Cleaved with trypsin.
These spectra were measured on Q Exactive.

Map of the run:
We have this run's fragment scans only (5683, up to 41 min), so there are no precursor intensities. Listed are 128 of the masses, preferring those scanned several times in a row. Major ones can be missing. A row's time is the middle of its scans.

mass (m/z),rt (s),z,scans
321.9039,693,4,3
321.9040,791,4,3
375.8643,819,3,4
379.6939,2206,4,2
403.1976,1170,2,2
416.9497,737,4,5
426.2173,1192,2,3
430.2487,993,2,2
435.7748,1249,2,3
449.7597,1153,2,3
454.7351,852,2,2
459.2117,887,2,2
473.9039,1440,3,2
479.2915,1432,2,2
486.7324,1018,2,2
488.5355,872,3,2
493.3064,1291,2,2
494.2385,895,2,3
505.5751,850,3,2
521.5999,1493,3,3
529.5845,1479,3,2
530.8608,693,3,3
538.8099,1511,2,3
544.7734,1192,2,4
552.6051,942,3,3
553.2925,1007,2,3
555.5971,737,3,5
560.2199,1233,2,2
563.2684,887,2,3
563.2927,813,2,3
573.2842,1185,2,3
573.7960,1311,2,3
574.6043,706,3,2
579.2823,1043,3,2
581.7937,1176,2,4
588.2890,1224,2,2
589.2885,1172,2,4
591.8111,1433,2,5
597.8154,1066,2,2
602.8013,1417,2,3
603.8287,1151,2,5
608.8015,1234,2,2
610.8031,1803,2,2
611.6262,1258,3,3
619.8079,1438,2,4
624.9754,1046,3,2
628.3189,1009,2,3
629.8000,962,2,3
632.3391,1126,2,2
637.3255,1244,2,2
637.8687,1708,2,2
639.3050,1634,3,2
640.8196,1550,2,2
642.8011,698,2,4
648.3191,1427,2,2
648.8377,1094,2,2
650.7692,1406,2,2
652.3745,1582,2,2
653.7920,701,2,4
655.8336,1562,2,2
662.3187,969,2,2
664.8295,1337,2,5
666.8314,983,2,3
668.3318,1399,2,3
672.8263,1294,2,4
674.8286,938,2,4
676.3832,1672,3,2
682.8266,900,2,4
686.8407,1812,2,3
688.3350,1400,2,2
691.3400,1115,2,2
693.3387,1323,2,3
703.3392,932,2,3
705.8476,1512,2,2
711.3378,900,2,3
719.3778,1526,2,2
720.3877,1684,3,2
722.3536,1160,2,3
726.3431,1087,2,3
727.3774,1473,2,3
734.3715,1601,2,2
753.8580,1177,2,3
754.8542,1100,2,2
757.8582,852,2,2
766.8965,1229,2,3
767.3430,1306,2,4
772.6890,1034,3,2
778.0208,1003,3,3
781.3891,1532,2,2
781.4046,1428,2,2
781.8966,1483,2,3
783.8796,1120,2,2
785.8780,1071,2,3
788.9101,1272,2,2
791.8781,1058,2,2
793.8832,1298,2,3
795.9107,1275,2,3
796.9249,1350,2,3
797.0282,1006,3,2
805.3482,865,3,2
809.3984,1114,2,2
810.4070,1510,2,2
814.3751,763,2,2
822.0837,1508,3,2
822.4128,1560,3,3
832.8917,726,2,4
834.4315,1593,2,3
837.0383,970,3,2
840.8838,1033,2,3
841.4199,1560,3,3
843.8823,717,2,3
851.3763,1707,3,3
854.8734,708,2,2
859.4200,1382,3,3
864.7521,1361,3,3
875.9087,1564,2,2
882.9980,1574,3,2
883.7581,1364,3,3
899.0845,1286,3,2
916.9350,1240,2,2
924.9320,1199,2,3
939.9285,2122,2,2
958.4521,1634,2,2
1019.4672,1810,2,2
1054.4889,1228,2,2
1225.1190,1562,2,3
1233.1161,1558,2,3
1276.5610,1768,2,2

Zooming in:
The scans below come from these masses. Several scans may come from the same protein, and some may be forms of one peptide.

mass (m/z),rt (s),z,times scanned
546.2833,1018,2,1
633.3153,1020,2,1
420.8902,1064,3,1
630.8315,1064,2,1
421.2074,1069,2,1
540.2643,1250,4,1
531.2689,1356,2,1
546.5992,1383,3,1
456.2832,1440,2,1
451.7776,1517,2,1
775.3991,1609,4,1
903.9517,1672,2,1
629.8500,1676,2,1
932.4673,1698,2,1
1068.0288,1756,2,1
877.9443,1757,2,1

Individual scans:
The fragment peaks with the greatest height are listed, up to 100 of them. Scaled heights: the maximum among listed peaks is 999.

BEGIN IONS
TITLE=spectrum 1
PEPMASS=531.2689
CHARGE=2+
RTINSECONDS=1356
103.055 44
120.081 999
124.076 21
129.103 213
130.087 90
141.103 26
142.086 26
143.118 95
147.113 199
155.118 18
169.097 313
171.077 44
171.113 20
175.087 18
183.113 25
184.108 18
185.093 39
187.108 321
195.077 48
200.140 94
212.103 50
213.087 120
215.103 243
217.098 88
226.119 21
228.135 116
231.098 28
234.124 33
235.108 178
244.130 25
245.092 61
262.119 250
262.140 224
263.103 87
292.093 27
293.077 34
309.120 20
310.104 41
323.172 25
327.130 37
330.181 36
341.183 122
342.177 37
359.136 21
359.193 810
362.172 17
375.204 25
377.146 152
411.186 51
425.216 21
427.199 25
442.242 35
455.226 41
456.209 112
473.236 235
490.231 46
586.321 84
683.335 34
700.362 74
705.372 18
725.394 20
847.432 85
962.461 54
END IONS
Proposed peptides:
  VDFNINPDK [almost certain]
Fragment ions: 120.08 is immonium F | 359.19 is y3 | 187.11 is a2 | 262.12 is int(FN) | 215.10 is b2 | 473.24 is y4 | 262.14 is y2 | 129.10 is y1-H2O | 147.11 is y1 | 235.11 is int(DF-CO) | 377.15 is int(DFN) | 341.18 is y3-H2O | 213.09 is int(PD) | 228.14 is int(NI) | 456.21 is y4-NH3 | 200.14 is int(NI-CO) | 130.09 is y1-NH3 | 263.10 is int(DF) | 847.43 is y7 | 586.32 is y5 | 700.36 is y6 | 962.46 is y8 | 212.10 is int(NP) | 490.23 is int(DFNI) | 455.23 is y4-H2O | 185.09 is int(PD-CO) | 327.13 is int(NPD) | 342.18 is int(NIN) | 683.34 is y6-NH3 | 234.12 is int(FN-CO) | 244.13 is y2-H2O | 375.20 is int(FNI) | 184.11 is int(NP-CO) | 362.17 is b3

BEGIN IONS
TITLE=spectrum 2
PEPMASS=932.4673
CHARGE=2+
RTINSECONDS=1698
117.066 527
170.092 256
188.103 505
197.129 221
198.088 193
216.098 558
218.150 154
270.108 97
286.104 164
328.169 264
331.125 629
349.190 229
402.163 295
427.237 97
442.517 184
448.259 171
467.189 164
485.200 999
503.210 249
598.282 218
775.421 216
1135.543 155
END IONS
Proposed peptides:
  (cam)-SADATLLSSDAPVMVMAK [more likely than not]
Fragment ions: 485.20 is b5-H2O | 331.13 is b3 | 216.10 is b2 | 117.07 is a1 | 188.10 is a2 | 402.16 is b4 | 328.17 is int(PVM) | 503.21 is b5 | 349.19 is y3 | 197.13 is int(PV) | 598.28 is b6-H2O | 775.42 is y7 | 198.09 is b2-H2O | 448.26 is y4 | 1135.54 is y11 | 218.15 is y2 | 427.24 is int(PVMV)

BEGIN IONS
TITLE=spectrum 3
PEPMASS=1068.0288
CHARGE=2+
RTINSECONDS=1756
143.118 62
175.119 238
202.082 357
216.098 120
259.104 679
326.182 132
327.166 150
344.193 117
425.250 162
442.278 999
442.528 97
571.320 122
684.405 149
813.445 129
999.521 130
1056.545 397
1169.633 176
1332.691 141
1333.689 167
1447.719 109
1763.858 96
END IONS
Proposed peptides:
  SNGITNTDYLGWEIEPGIR [almost certain]
Fragment ions: 442.28 is y4 | 259.10 is b3 | 1056.55 is y9 | 202.08 is b2 | 175.12 is y1 | 1169.63 is y10 | 1333.69 is y11 13C | 425.25 is y4-NH3 | 684.41 is y6 | 1332.69 is y11 | 999.52 is y8 | 813.45 is y7 | 571.32 is y5 | 216.10 is int(TN) | 1447.72 is y12 | 1763.86 is y15

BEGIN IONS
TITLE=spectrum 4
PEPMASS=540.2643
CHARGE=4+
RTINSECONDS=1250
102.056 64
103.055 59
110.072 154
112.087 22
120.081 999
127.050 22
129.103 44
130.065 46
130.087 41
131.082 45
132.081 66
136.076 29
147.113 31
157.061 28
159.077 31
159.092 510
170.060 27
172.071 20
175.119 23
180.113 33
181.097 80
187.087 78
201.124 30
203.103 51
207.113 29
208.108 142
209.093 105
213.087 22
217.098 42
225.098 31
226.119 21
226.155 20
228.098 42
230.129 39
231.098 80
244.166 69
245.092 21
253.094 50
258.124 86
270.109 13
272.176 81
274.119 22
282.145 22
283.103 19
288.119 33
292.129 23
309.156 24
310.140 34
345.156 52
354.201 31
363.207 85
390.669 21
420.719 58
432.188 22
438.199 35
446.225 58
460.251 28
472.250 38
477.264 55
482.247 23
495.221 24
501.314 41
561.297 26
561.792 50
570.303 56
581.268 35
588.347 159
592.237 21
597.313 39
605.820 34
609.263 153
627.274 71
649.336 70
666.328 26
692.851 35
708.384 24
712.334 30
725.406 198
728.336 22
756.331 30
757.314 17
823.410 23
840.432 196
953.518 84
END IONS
Proposed peptides:
  QPTEGNFSSAWIDHSTRPK [almost certain]
Fragment ions: 120.08 is immonium F | 159.09 is immonium W | 725.41 is y6 | 840.43 is y7 | 588.35 is y5 | 110.07 is immonium H | 609.26 is b6-H2O | 208.11 is b2-H2O | 209.09 is b2-NH3 | 258.12 is int(AW) | 363.21 is y6 2+ | 953.52 is y8 | 231.10 is int(TE) | 627.27 is b6 | 649.34 is y11 2+ | 244.17 is y2 | 102.06 is immonium E | 420.72 is y7 2+ | 570.30 is y9 2+ | 477.26 is y8 2+ | 345.16 is int(SAW) | 203.10 is int(TE-CO) | 561.79 is y9-NH3 2+ | 253.09 is int(DH) | 131.08 is int(SA-CO) | 129.10 is y1-H2O | 501.31 is y4 | 130.09 is y1-NH3 | 230.13 is int(AW-CO) | 597.31 is y10-NH3 2+ | 438.20 is b4-H2O | 692.85 is y12 2+ | 310.14 is b3-NH3 | 605.82 is y10 2+ | 288.12 is int(TEG) | 354.20 is y6-H2O 2+ | 147.11 is y1 | 225.10 is int(HS) | 159.08 is int(SA) | 756.33 is b7-H2O | 561.30 is y9-H2O 2+ | 309.16 is b3-H2O | 708.38 is y6-NH3 | 495.22 is b5-H2O | 823.41 is y14 2+ | 482.25 is int(HSTR) | 112.09 is immonium R-NH3 | 213.09 is int(TE-H2O) | 432.19 is int(SSAW) | 226.12 is b2 | 226.16 is y2-H2O | 172.07 is int(GN) | 757.31 is b7-NH3 | 270.11 is int(TEG-H2O)

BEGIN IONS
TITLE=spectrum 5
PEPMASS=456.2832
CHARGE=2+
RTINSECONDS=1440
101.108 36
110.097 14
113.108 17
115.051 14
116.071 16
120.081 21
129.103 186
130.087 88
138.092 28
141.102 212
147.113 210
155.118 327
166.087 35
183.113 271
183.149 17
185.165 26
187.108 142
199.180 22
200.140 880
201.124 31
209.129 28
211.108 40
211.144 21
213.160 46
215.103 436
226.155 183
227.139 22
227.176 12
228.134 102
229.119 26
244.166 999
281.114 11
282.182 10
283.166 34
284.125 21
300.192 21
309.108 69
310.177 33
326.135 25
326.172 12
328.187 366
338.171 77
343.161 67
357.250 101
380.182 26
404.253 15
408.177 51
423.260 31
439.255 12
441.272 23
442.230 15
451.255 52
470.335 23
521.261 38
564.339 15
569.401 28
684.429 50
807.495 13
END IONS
Proposed peptides:
  NIDVIIPK [almost certain]
Fragment ions: 244.17 is y2 | 200.14 is a2 | 215.10 is int(DV) | 328.19 is int(IDV) | 147.11 is y1 | 129.10 is y1-H2O | 226.16 is y2-H2O | 187.11 is int(DV-CO) | 228.13 is b2 | 357.25 is y3 | 130.09 is y1-NH3 | 343.16 is b3 | 684.43 is y6 | 213.16 is int(VI) | 211.11 is b2-NH3 | 101.11 is immonium K | 201.12 is int(ID-CO) | 569.40 is y5 | 185.17 is int(VI-CO) | 229.12 is int(ID) | 326.14 is b3-NH3 | 441.27 is int(IDVI) | 470.34 is y4 | 227.14 is y2-NH3 | 199.18 is int(II-CO) | 211.14 is int(IP) | 183.15 is int(IP-CO) | 442.23 is b4 | 227.18 is int(II)

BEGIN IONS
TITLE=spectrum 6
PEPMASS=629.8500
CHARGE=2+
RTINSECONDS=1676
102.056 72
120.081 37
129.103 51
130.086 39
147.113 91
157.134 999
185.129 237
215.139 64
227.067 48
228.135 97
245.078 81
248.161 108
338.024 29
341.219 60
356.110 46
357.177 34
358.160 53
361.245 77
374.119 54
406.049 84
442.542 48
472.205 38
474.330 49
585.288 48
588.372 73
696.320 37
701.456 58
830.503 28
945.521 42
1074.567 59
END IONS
Proposed peptides:
  AIEDELNLLTK [almost certain]
Fragment ions: 157.13 is a2 | 185.13 is b2 | 248.16 is y2 | 228.14 is int(LN) | 147.11 is y1 | 245.08 is int(ED) | 361.25 is y3 | 588.37 is y5 | 102.06 is immonium E | 215.14 is int(LT) | 341.22 is int(LNL) | 1074.57 is y9 | 701.46 is y6 | 374.12 is int(EDE) | 358.16 is int(IED) | 129.10 is y1-H2O | 474.33 is y4 | 227.07 is int(ED-H2O) | 356.11 is int(EDE-H2O) | 945.52 is y8 | 130.09 is y1-NH3 | 472.21 is int(DELN) | 357.18 is int(ELN) | 830.50 is y7

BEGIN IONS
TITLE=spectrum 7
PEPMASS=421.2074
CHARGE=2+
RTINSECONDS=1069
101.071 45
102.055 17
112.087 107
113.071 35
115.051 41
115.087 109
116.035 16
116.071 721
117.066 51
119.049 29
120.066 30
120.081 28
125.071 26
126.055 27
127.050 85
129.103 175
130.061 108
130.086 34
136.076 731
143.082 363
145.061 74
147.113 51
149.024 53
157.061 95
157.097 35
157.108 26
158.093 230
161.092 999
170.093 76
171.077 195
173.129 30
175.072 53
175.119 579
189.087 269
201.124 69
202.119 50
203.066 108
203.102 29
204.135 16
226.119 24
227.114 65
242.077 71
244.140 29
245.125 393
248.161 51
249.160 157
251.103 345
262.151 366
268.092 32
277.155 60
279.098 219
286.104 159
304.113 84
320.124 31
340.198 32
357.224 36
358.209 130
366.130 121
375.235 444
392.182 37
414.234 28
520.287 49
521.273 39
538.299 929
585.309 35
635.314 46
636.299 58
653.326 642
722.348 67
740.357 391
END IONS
Proposed peptides:
  TSDYLSR [almost certain]
Fragment ions: 161.09 is a2 | 538.30 is y4 | 136.08 is immonium Y | 653.33 is y5 | 175.12 is y1 | 375.24 is y3 | 245.13 is y2-NH3 | 740.36 is y6 | 262.15 is y2 | 251.10 is int(DY-CO) | 189.09 is b2 | 158.09 is y1-NH3 | 279.10 is int(DY) | 171.08 is b2-H2O | 286.10 is b3-H2O | 249.16 is int(YL-CO) | 358.21 is y3-NH3 | 366.13 is int(SDY) | 203.07 is int(SD) | 112.09 is immonium R-NH3 | 304.11 is b3 | 201.12 is int(LS) | 722.35 is y6-H2O | 277.16 is int(YL) | 636.30 is y5-NH3 | 175.07 is int(SD-CO) | 520.29 is y4-H2O | 635.31 is y5-H2O | 521.27 is y4-NH3 | 392.18 is int(DYL) | 357.22 is y3-H2O | 173.13 is int(LS-CO) | 244.14 is y2-H2O | 157.11 is y1-H2O

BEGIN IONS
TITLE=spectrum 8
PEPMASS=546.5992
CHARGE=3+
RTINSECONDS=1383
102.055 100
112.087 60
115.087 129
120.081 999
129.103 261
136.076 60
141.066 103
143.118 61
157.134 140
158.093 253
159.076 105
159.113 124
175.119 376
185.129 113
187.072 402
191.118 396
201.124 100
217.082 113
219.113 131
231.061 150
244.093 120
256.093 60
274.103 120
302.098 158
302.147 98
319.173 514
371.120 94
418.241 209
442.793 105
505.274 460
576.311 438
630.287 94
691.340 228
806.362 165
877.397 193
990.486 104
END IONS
Proposed peptides:
  AFSGEGVIADDASVGSR [almost certain]
Fragment ions: 120.08 is immonium F | 319.17 is y3 | 505.27 is y5 | 576.31 is y6 | 187.07 is int(GE) | 191.12 is a2 | 175.12 is y1 | 158.09 is y1-NH3 | 691.34 is y7 | 418.24 is y4 | 877.40 is y9 | 806.36 is y8 | 302.10 is int(ADD) | 231.06 is int(DD) | 157.13 is int(IA-CO) | 219.11 is b2 | 244.09 is int(GEG) | 274.10 is int(SGE) | 185.13 is int(IA) | 159.08 is int(AS) | 990.49 is y10 | 141.07 is int(AS-H2O) | 102.06 is immonium E | 302.15 is y3-NH3 | 630.29 is b7-H2O | 256.09 is int(SGE-H2O) | 112.09 is immonium R-NH3

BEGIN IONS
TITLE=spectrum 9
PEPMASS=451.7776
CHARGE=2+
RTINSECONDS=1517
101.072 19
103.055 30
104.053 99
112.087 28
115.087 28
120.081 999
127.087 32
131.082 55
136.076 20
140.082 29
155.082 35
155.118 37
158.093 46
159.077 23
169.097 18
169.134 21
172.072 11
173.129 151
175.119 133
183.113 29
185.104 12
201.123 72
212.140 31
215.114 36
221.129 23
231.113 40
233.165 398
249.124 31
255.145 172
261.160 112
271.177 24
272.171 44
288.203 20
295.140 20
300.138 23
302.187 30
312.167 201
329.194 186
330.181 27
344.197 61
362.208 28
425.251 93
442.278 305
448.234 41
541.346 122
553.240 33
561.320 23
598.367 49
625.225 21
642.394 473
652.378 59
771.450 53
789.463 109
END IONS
Proposed peptides:
  LFTVLGPR [almost certain]
Fragment ions: 120.08 is immonium F | 642.39 is y6 | 233.17 is a2 | 442.28 is y4 | 312.17 is y3-NH3 | 329.19 is y3 | 255.15 is y2-NH3 | 173.13 is int(TV-CO) | 175.12 is y1 | 541.35 is y5 | 261.16 is b2 | 789.46 is y7 | 425.25 is y4-NH3 | 201.12 is int(TV) | 344.20 is b3-H2O | 771.45 is y7-H2O | 158.09 is y1-NH3 | 272.17 is y2 | 231.11 is int(FT-H2O) | 155.08 is int(GP) | 127.09 is int(GP-CO) | 249.12 is int(FT) | 183.11 is int(TV-H2O) | 362.21 is b3 | 112.09 is immonium R-NH3 | 271.18 is y5 2+ | 221.13 is int(FT-CO)

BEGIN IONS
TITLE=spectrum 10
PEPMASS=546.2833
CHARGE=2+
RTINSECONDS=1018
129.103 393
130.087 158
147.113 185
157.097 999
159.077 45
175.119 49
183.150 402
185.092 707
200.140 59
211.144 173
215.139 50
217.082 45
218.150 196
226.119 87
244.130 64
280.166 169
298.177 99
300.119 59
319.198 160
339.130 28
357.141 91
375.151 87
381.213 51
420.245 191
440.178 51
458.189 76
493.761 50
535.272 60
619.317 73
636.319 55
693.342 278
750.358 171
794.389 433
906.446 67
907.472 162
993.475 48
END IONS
Proposed peptides:
  SPLTGTDTTAK [almost certain]
Fragment ions: 157.10 is a2 | 185.09 is b2 | 794.39 is y8 | 183.15 is int(PL-CO) | 129.10 is y1-H2O | 693.34 is y7 | 218.15 is y2 | 420.25 is y4 | 147.11 is y1 | 211.14 is int(PL) | 280.17 is b3-H2O | 907.47 is y9 | 319.20 is y3 | 130.09 is y1-NH3 | 298.18 is b3 | 375.15 is int(TGTD) | 535.27 is y5 | 200.14 is y2-H2O | 636.32 is y6 | 381.21 is b4-H2O | 493.76 is y10-H2O 2+ | 215.14 is int(LT) | 217.08 is int(TD) | 159.08 is int(TG)

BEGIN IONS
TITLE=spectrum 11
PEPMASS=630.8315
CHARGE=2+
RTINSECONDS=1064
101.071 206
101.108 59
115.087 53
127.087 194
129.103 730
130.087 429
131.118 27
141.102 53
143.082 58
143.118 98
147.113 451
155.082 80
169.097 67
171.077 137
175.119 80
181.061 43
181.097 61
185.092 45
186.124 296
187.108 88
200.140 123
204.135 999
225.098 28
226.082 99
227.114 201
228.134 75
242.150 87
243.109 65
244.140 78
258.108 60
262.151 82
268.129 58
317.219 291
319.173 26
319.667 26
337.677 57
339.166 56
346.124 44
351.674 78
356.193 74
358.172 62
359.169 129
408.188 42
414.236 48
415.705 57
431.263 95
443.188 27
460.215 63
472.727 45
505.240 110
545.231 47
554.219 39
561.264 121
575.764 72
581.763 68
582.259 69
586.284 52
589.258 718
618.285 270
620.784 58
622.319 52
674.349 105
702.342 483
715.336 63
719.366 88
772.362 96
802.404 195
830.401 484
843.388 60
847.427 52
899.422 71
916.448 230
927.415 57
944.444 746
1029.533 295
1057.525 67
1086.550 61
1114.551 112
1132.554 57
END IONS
Proposed peptides:
  SRDTELQNLGK [almost certain]
Fragment ions: 204.14 is y2 | 944.44 is b8 | 129.10 is y1-H2O | 589.26 is b5 | 830.40 is b7 | 702.34 is b6 | 147.11 is y1 | 130.09 is y1-NH3 | 186.12 is y2-H2O | 1029.53 is a9 | 317.22 is y3 | 916.45 is a8 | 101.07 is immonium Q | 227.11 is b2-NH3 | 802.40 is a7 | 359.17 is b3 | 200.14 is int(NL-CO) | 561.26 is a5 | 1114.55 is b10 | 674.35 is a6 | 431.26 is y4 | 187.11 is y2-NH3 | 242.15 is int(LQ) | 351.67 is b6 2+ | 244.14 is b2 | 228.13 is int(NL) | 356.19 is int(LQN) | 1057.53 is b9 | 243.11 is int(QN) | 460.22 is b4 | 1086.55 is a10 | 101.11 is immonium K | 415.71 is b7 2+ | 927.42 is b8-NH3 | 622.32 is parent-NH3 2+ | 414.24 is y4-NH3 | 472.73 is b8 2+ | 346.12 is int(DTE) | 443.19 is b4-NH3

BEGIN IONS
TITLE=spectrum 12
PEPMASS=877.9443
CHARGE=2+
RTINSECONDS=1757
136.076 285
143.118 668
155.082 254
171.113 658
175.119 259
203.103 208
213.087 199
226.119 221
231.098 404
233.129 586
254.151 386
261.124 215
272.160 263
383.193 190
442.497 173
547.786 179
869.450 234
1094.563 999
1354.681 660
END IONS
Proposed peptides:
  AVTEPYPGAFTFLGER [highly likely]
Fragment ions: 1094.56 is y10 | 143.12 is a2 | 1354.68 is y12 | 171.11 is b2 | 233.13 is int(PY-CO) | 231.10 is int(TE) | 254.15 is b3-H2O | 136.08 is immonium Y | 272.16 is b3 | 175.12 is y1 | 155.08 is int(PG) | 869.45 is y7 | 226.12 is int(PGA) | 261.12 is int(PY) | 203.10 is int(TE-CO) | 213.09 is int(TE-H2O) | 383.19 is b4-H2O | 547.79 is y10 2+

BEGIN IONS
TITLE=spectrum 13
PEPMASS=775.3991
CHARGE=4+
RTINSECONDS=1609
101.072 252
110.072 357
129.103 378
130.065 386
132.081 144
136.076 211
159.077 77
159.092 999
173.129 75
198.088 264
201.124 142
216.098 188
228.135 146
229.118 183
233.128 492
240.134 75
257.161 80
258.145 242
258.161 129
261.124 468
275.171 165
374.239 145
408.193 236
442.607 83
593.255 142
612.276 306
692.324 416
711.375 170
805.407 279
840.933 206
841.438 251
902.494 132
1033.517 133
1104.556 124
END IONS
Proposed peptides:
  KEGYDVILDANTVPYFADGKDITAQVQK [highly likely]
Fragment ions: 692.32 is b6 | 129.10 is y1-H2O | 805.41 is b7 | 101.07 is immonium Q | 841.44 is y15 2+ 13C | 258.15 is b2 | 408.19 is int(PYF) | 136.08 is immonium Y | 840.93 is y15 2+ | 275.17 is y2 | 374.24 is y3 | 593.26 is b5 | 1033.52 is b9 | 902.49 is y8 | 1104.56 is b10 | 257.16 is y2-H2O | 240.13 is b2-H2O

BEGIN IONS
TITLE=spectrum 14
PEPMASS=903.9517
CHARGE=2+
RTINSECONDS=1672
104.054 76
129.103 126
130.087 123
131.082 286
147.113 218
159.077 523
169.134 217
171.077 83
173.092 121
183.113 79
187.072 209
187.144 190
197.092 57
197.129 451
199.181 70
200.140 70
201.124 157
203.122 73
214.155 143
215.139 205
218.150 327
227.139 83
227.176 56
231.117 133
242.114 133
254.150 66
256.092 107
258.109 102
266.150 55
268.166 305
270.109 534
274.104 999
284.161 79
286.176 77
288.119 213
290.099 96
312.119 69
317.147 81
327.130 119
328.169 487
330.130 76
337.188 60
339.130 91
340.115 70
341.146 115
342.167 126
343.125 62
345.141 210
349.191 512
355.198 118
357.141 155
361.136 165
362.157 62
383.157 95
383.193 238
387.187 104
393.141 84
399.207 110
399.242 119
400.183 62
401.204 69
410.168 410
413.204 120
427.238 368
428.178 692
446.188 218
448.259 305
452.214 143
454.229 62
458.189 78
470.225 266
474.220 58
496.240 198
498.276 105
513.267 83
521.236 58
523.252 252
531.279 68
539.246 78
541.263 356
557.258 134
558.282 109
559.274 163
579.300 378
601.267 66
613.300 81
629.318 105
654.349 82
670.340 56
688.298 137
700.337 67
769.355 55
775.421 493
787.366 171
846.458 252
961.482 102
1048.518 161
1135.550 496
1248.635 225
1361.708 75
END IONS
Proposed peptides:
  SADATLLSSDAPVMVMAK [almost certain]
Fragment ions: 274.10 is b3 | 428.18 is b5-H2O | 270.11 is int(DAT-H2O) | 159.08 is b2 | 349.19 is y3 | 1135.55 is y11 | 775.42 is y7 | 328.17 is int(PVM) | 197.13 is int(PV) | 579.30 is y5 | 427.24 is int(PVMV) | 541.26 is b6-H2O | 218.15 is y2 | 268.17 is int(APV) | 448.26 is y4 | 131.08 is a2 | 846.46 is y8 | 383.19 is int(DAPV) | 1248.64 is y12 | 147.11 is y1 | 446.19 is b5 | 169.13 is int(PV-CO) | 288.12 is int(DAT) | 345.14 is b4 | 187.07 is int(AD) | 215.14 is int(TL) | 187.14 is int(TL-CO) | 361.14 is int(SSDA) | 559.27 is b6 | 1048.52 is y10 | 201.12 is y2-NH3 | 231.12 is int(VM) | 129.10 is y1-H2O | 130.09 is y1-NH3 | 173.09 is int(AT) | 327.13 is b4-H2O | 399.21 is int(APVM) | 558.28 is int(PVMVM) | 256.09 is b3-H2O | 629.32 is int(PVMVMA) | 258.11 is int(ADA) | 961.48 is y9 | 290.10 is int(SSD) | 654.35 is b7-H2O | 317.15 is a4 | 286.18 is int(ATL) | 104.05 is immonium M | 1361.71 is y13 | 203.12 is int(VM-CO) | 200.14 is y2-H2O | 199.18 is int(LL-CO) | 401.20 is int(DATL) | 531.28 is a6 | 362.16 is int(MVM) | 227.18 is int(LL)

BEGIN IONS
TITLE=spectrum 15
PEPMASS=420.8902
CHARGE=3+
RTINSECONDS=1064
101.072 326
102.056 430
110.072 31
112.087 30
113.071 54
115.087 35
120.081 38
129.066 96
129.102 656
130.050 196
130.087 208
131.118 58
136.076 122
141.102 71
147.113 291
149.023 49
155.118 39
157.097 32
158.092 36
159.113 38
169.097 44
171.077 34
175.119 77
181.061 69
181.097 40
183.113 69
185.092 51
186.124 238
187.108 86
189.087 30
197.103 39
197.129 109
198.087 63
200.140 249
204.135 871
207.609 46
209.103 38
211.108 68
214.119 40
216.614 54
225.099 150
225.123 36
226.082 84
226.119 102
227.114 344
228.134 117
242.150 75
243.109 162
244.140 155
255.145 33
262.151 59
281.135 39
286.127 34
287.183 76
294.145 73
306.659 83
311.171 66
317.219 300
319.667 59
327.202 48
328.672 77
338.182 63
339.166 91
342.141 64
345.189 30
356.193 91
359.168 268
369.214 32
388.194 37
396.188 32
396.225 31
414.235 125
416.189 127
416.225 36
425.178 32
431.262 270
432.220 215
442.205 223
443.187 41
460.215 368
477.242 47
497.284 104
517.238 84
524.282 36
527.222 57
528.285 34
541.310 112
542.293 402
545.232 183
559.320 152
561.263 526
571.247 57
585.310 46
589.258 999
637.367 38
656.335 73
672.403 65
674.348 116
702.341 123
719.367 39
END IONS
Same neutral mass as scan 11, in a different charge state and at about the same time. Recurring here: scan 11's b3, b4, b5, b6, y1, y2, y3 and y4.
Proposed peptides:
  SRDTELQNLGK [almost certain]
Fragment ions: 589.26 is b5 | 204.14 is y2 | 129.10 is y1-H2O | 561.26 is a5 | 102.06 is immonium E | 542.29 is y5-NH3 | 460.22 is b4 | 227.11 is b2-NH3 | 101.07 is immonium Q | 317.22 is y3 | 147.11 is y1 | 431.26 is y4 | 359.17 is b3 | 200.14 is int(NL-CO) | 186.12 is y2-H2O | 442.21 is b4-H2O | 432.22 is a4 | 130.09 is y1-NH3 | 243.11 is int(QN) | 244.14 is b2 | 559.32 is y5 | 414.24 is y4-NH3 | 702.34 is b6 | 228.13 is int(NL) | 674.35 is a6 | 356.19 is int(LQN) | 187.11 is y2-NH3 | 242.15 is int(LQ) | 672.40 is y6 | 342.14 is b3-NH3 | 571.25 is b5-H2O | 443.19 is b4-NH3 | 159.11 is y3 2+ | 286.13 is b5-H2O 2+ | 112.09 is immonium R-NH3

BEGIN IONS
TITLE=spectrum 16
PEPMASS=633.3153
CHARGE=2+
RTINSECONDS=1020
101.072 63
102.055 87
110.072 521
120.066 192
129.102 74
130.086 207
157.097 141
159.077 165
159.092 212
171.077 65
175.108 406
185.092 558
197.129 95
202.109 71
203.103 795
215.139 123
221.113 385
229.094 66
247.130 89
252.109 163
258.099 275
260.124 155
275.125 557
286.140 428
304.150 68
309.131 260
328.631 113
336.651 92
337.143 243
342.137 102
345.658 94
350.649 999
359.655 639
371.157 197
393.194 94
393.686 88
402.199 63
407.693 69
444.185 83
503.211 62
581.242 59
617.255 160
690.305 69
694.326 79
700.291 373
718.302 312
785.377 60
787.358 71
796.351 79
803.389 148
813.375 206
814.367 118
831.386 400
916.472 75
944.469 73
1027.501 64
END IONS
Proposed peptides:
  HHNNNTLITTT [almost certain]
Fragment ions: 350.65 is b6-H2O 2+ | 203.10 is y2-H2O | 359.66 is b6 2+ | 275.13 is b2 | 110.07 is immonium H | 831.39 is b7 | 221.11 is y2 | 700.29 is b6-H2O | 718.30 is b6 | 309.13 is b5 2+ | 813.38 is b7-H2O | 371.16 is b3-H2O | 120.07 is y1 | 252.11 is int(HN) | 617.26 is b5 | 803.39 is a7 | 215.14 is int(TL) | 814.37 is b7-NH3 | 197.13 is int(TL-H2O) | 247.13 is a2 | 102.06 is y1-H2O | 444.19 is int(NNNT) | 916.47 is a8 | 944.47 is b8 | 690.31 is a6 | 304.15 is y3-H2O | 229.09 is int(NN) | 1027.50 is b9-H2O | 503.21 is b4

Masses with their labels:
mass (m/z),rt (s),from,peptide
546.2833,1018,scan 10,SPLTGTDTTAK
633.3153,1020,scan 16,HHNNNTLITTT
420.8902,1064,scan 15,SRDTELQNLGK
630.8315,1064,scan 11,SRDTELQNLGK
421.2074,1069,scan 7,TSDYLSR
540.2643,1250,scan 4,QPTEGNFSSAWIDHSTRPK
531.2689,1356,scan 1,VDFNINPDK
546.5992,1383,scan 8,AFSGEGVIADDASVGSR
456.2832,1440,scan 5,NIDVIIPK
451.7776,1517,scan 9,LFTVLGPR
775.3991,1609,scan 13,KEGYDVILDANTVPYFADGKDITAQVQK
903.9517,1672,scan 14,SADATLLSSDAPVMVMAK
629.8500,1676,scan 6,AIEDELNLLTK
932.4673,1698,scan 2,(cam)-SADATLLSSDAPVMVMAK (uncertain)
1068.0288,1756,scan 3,SNGITNTDYLGWEIEPGIR
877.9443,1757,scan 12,AVTEPYPGAFTFLGER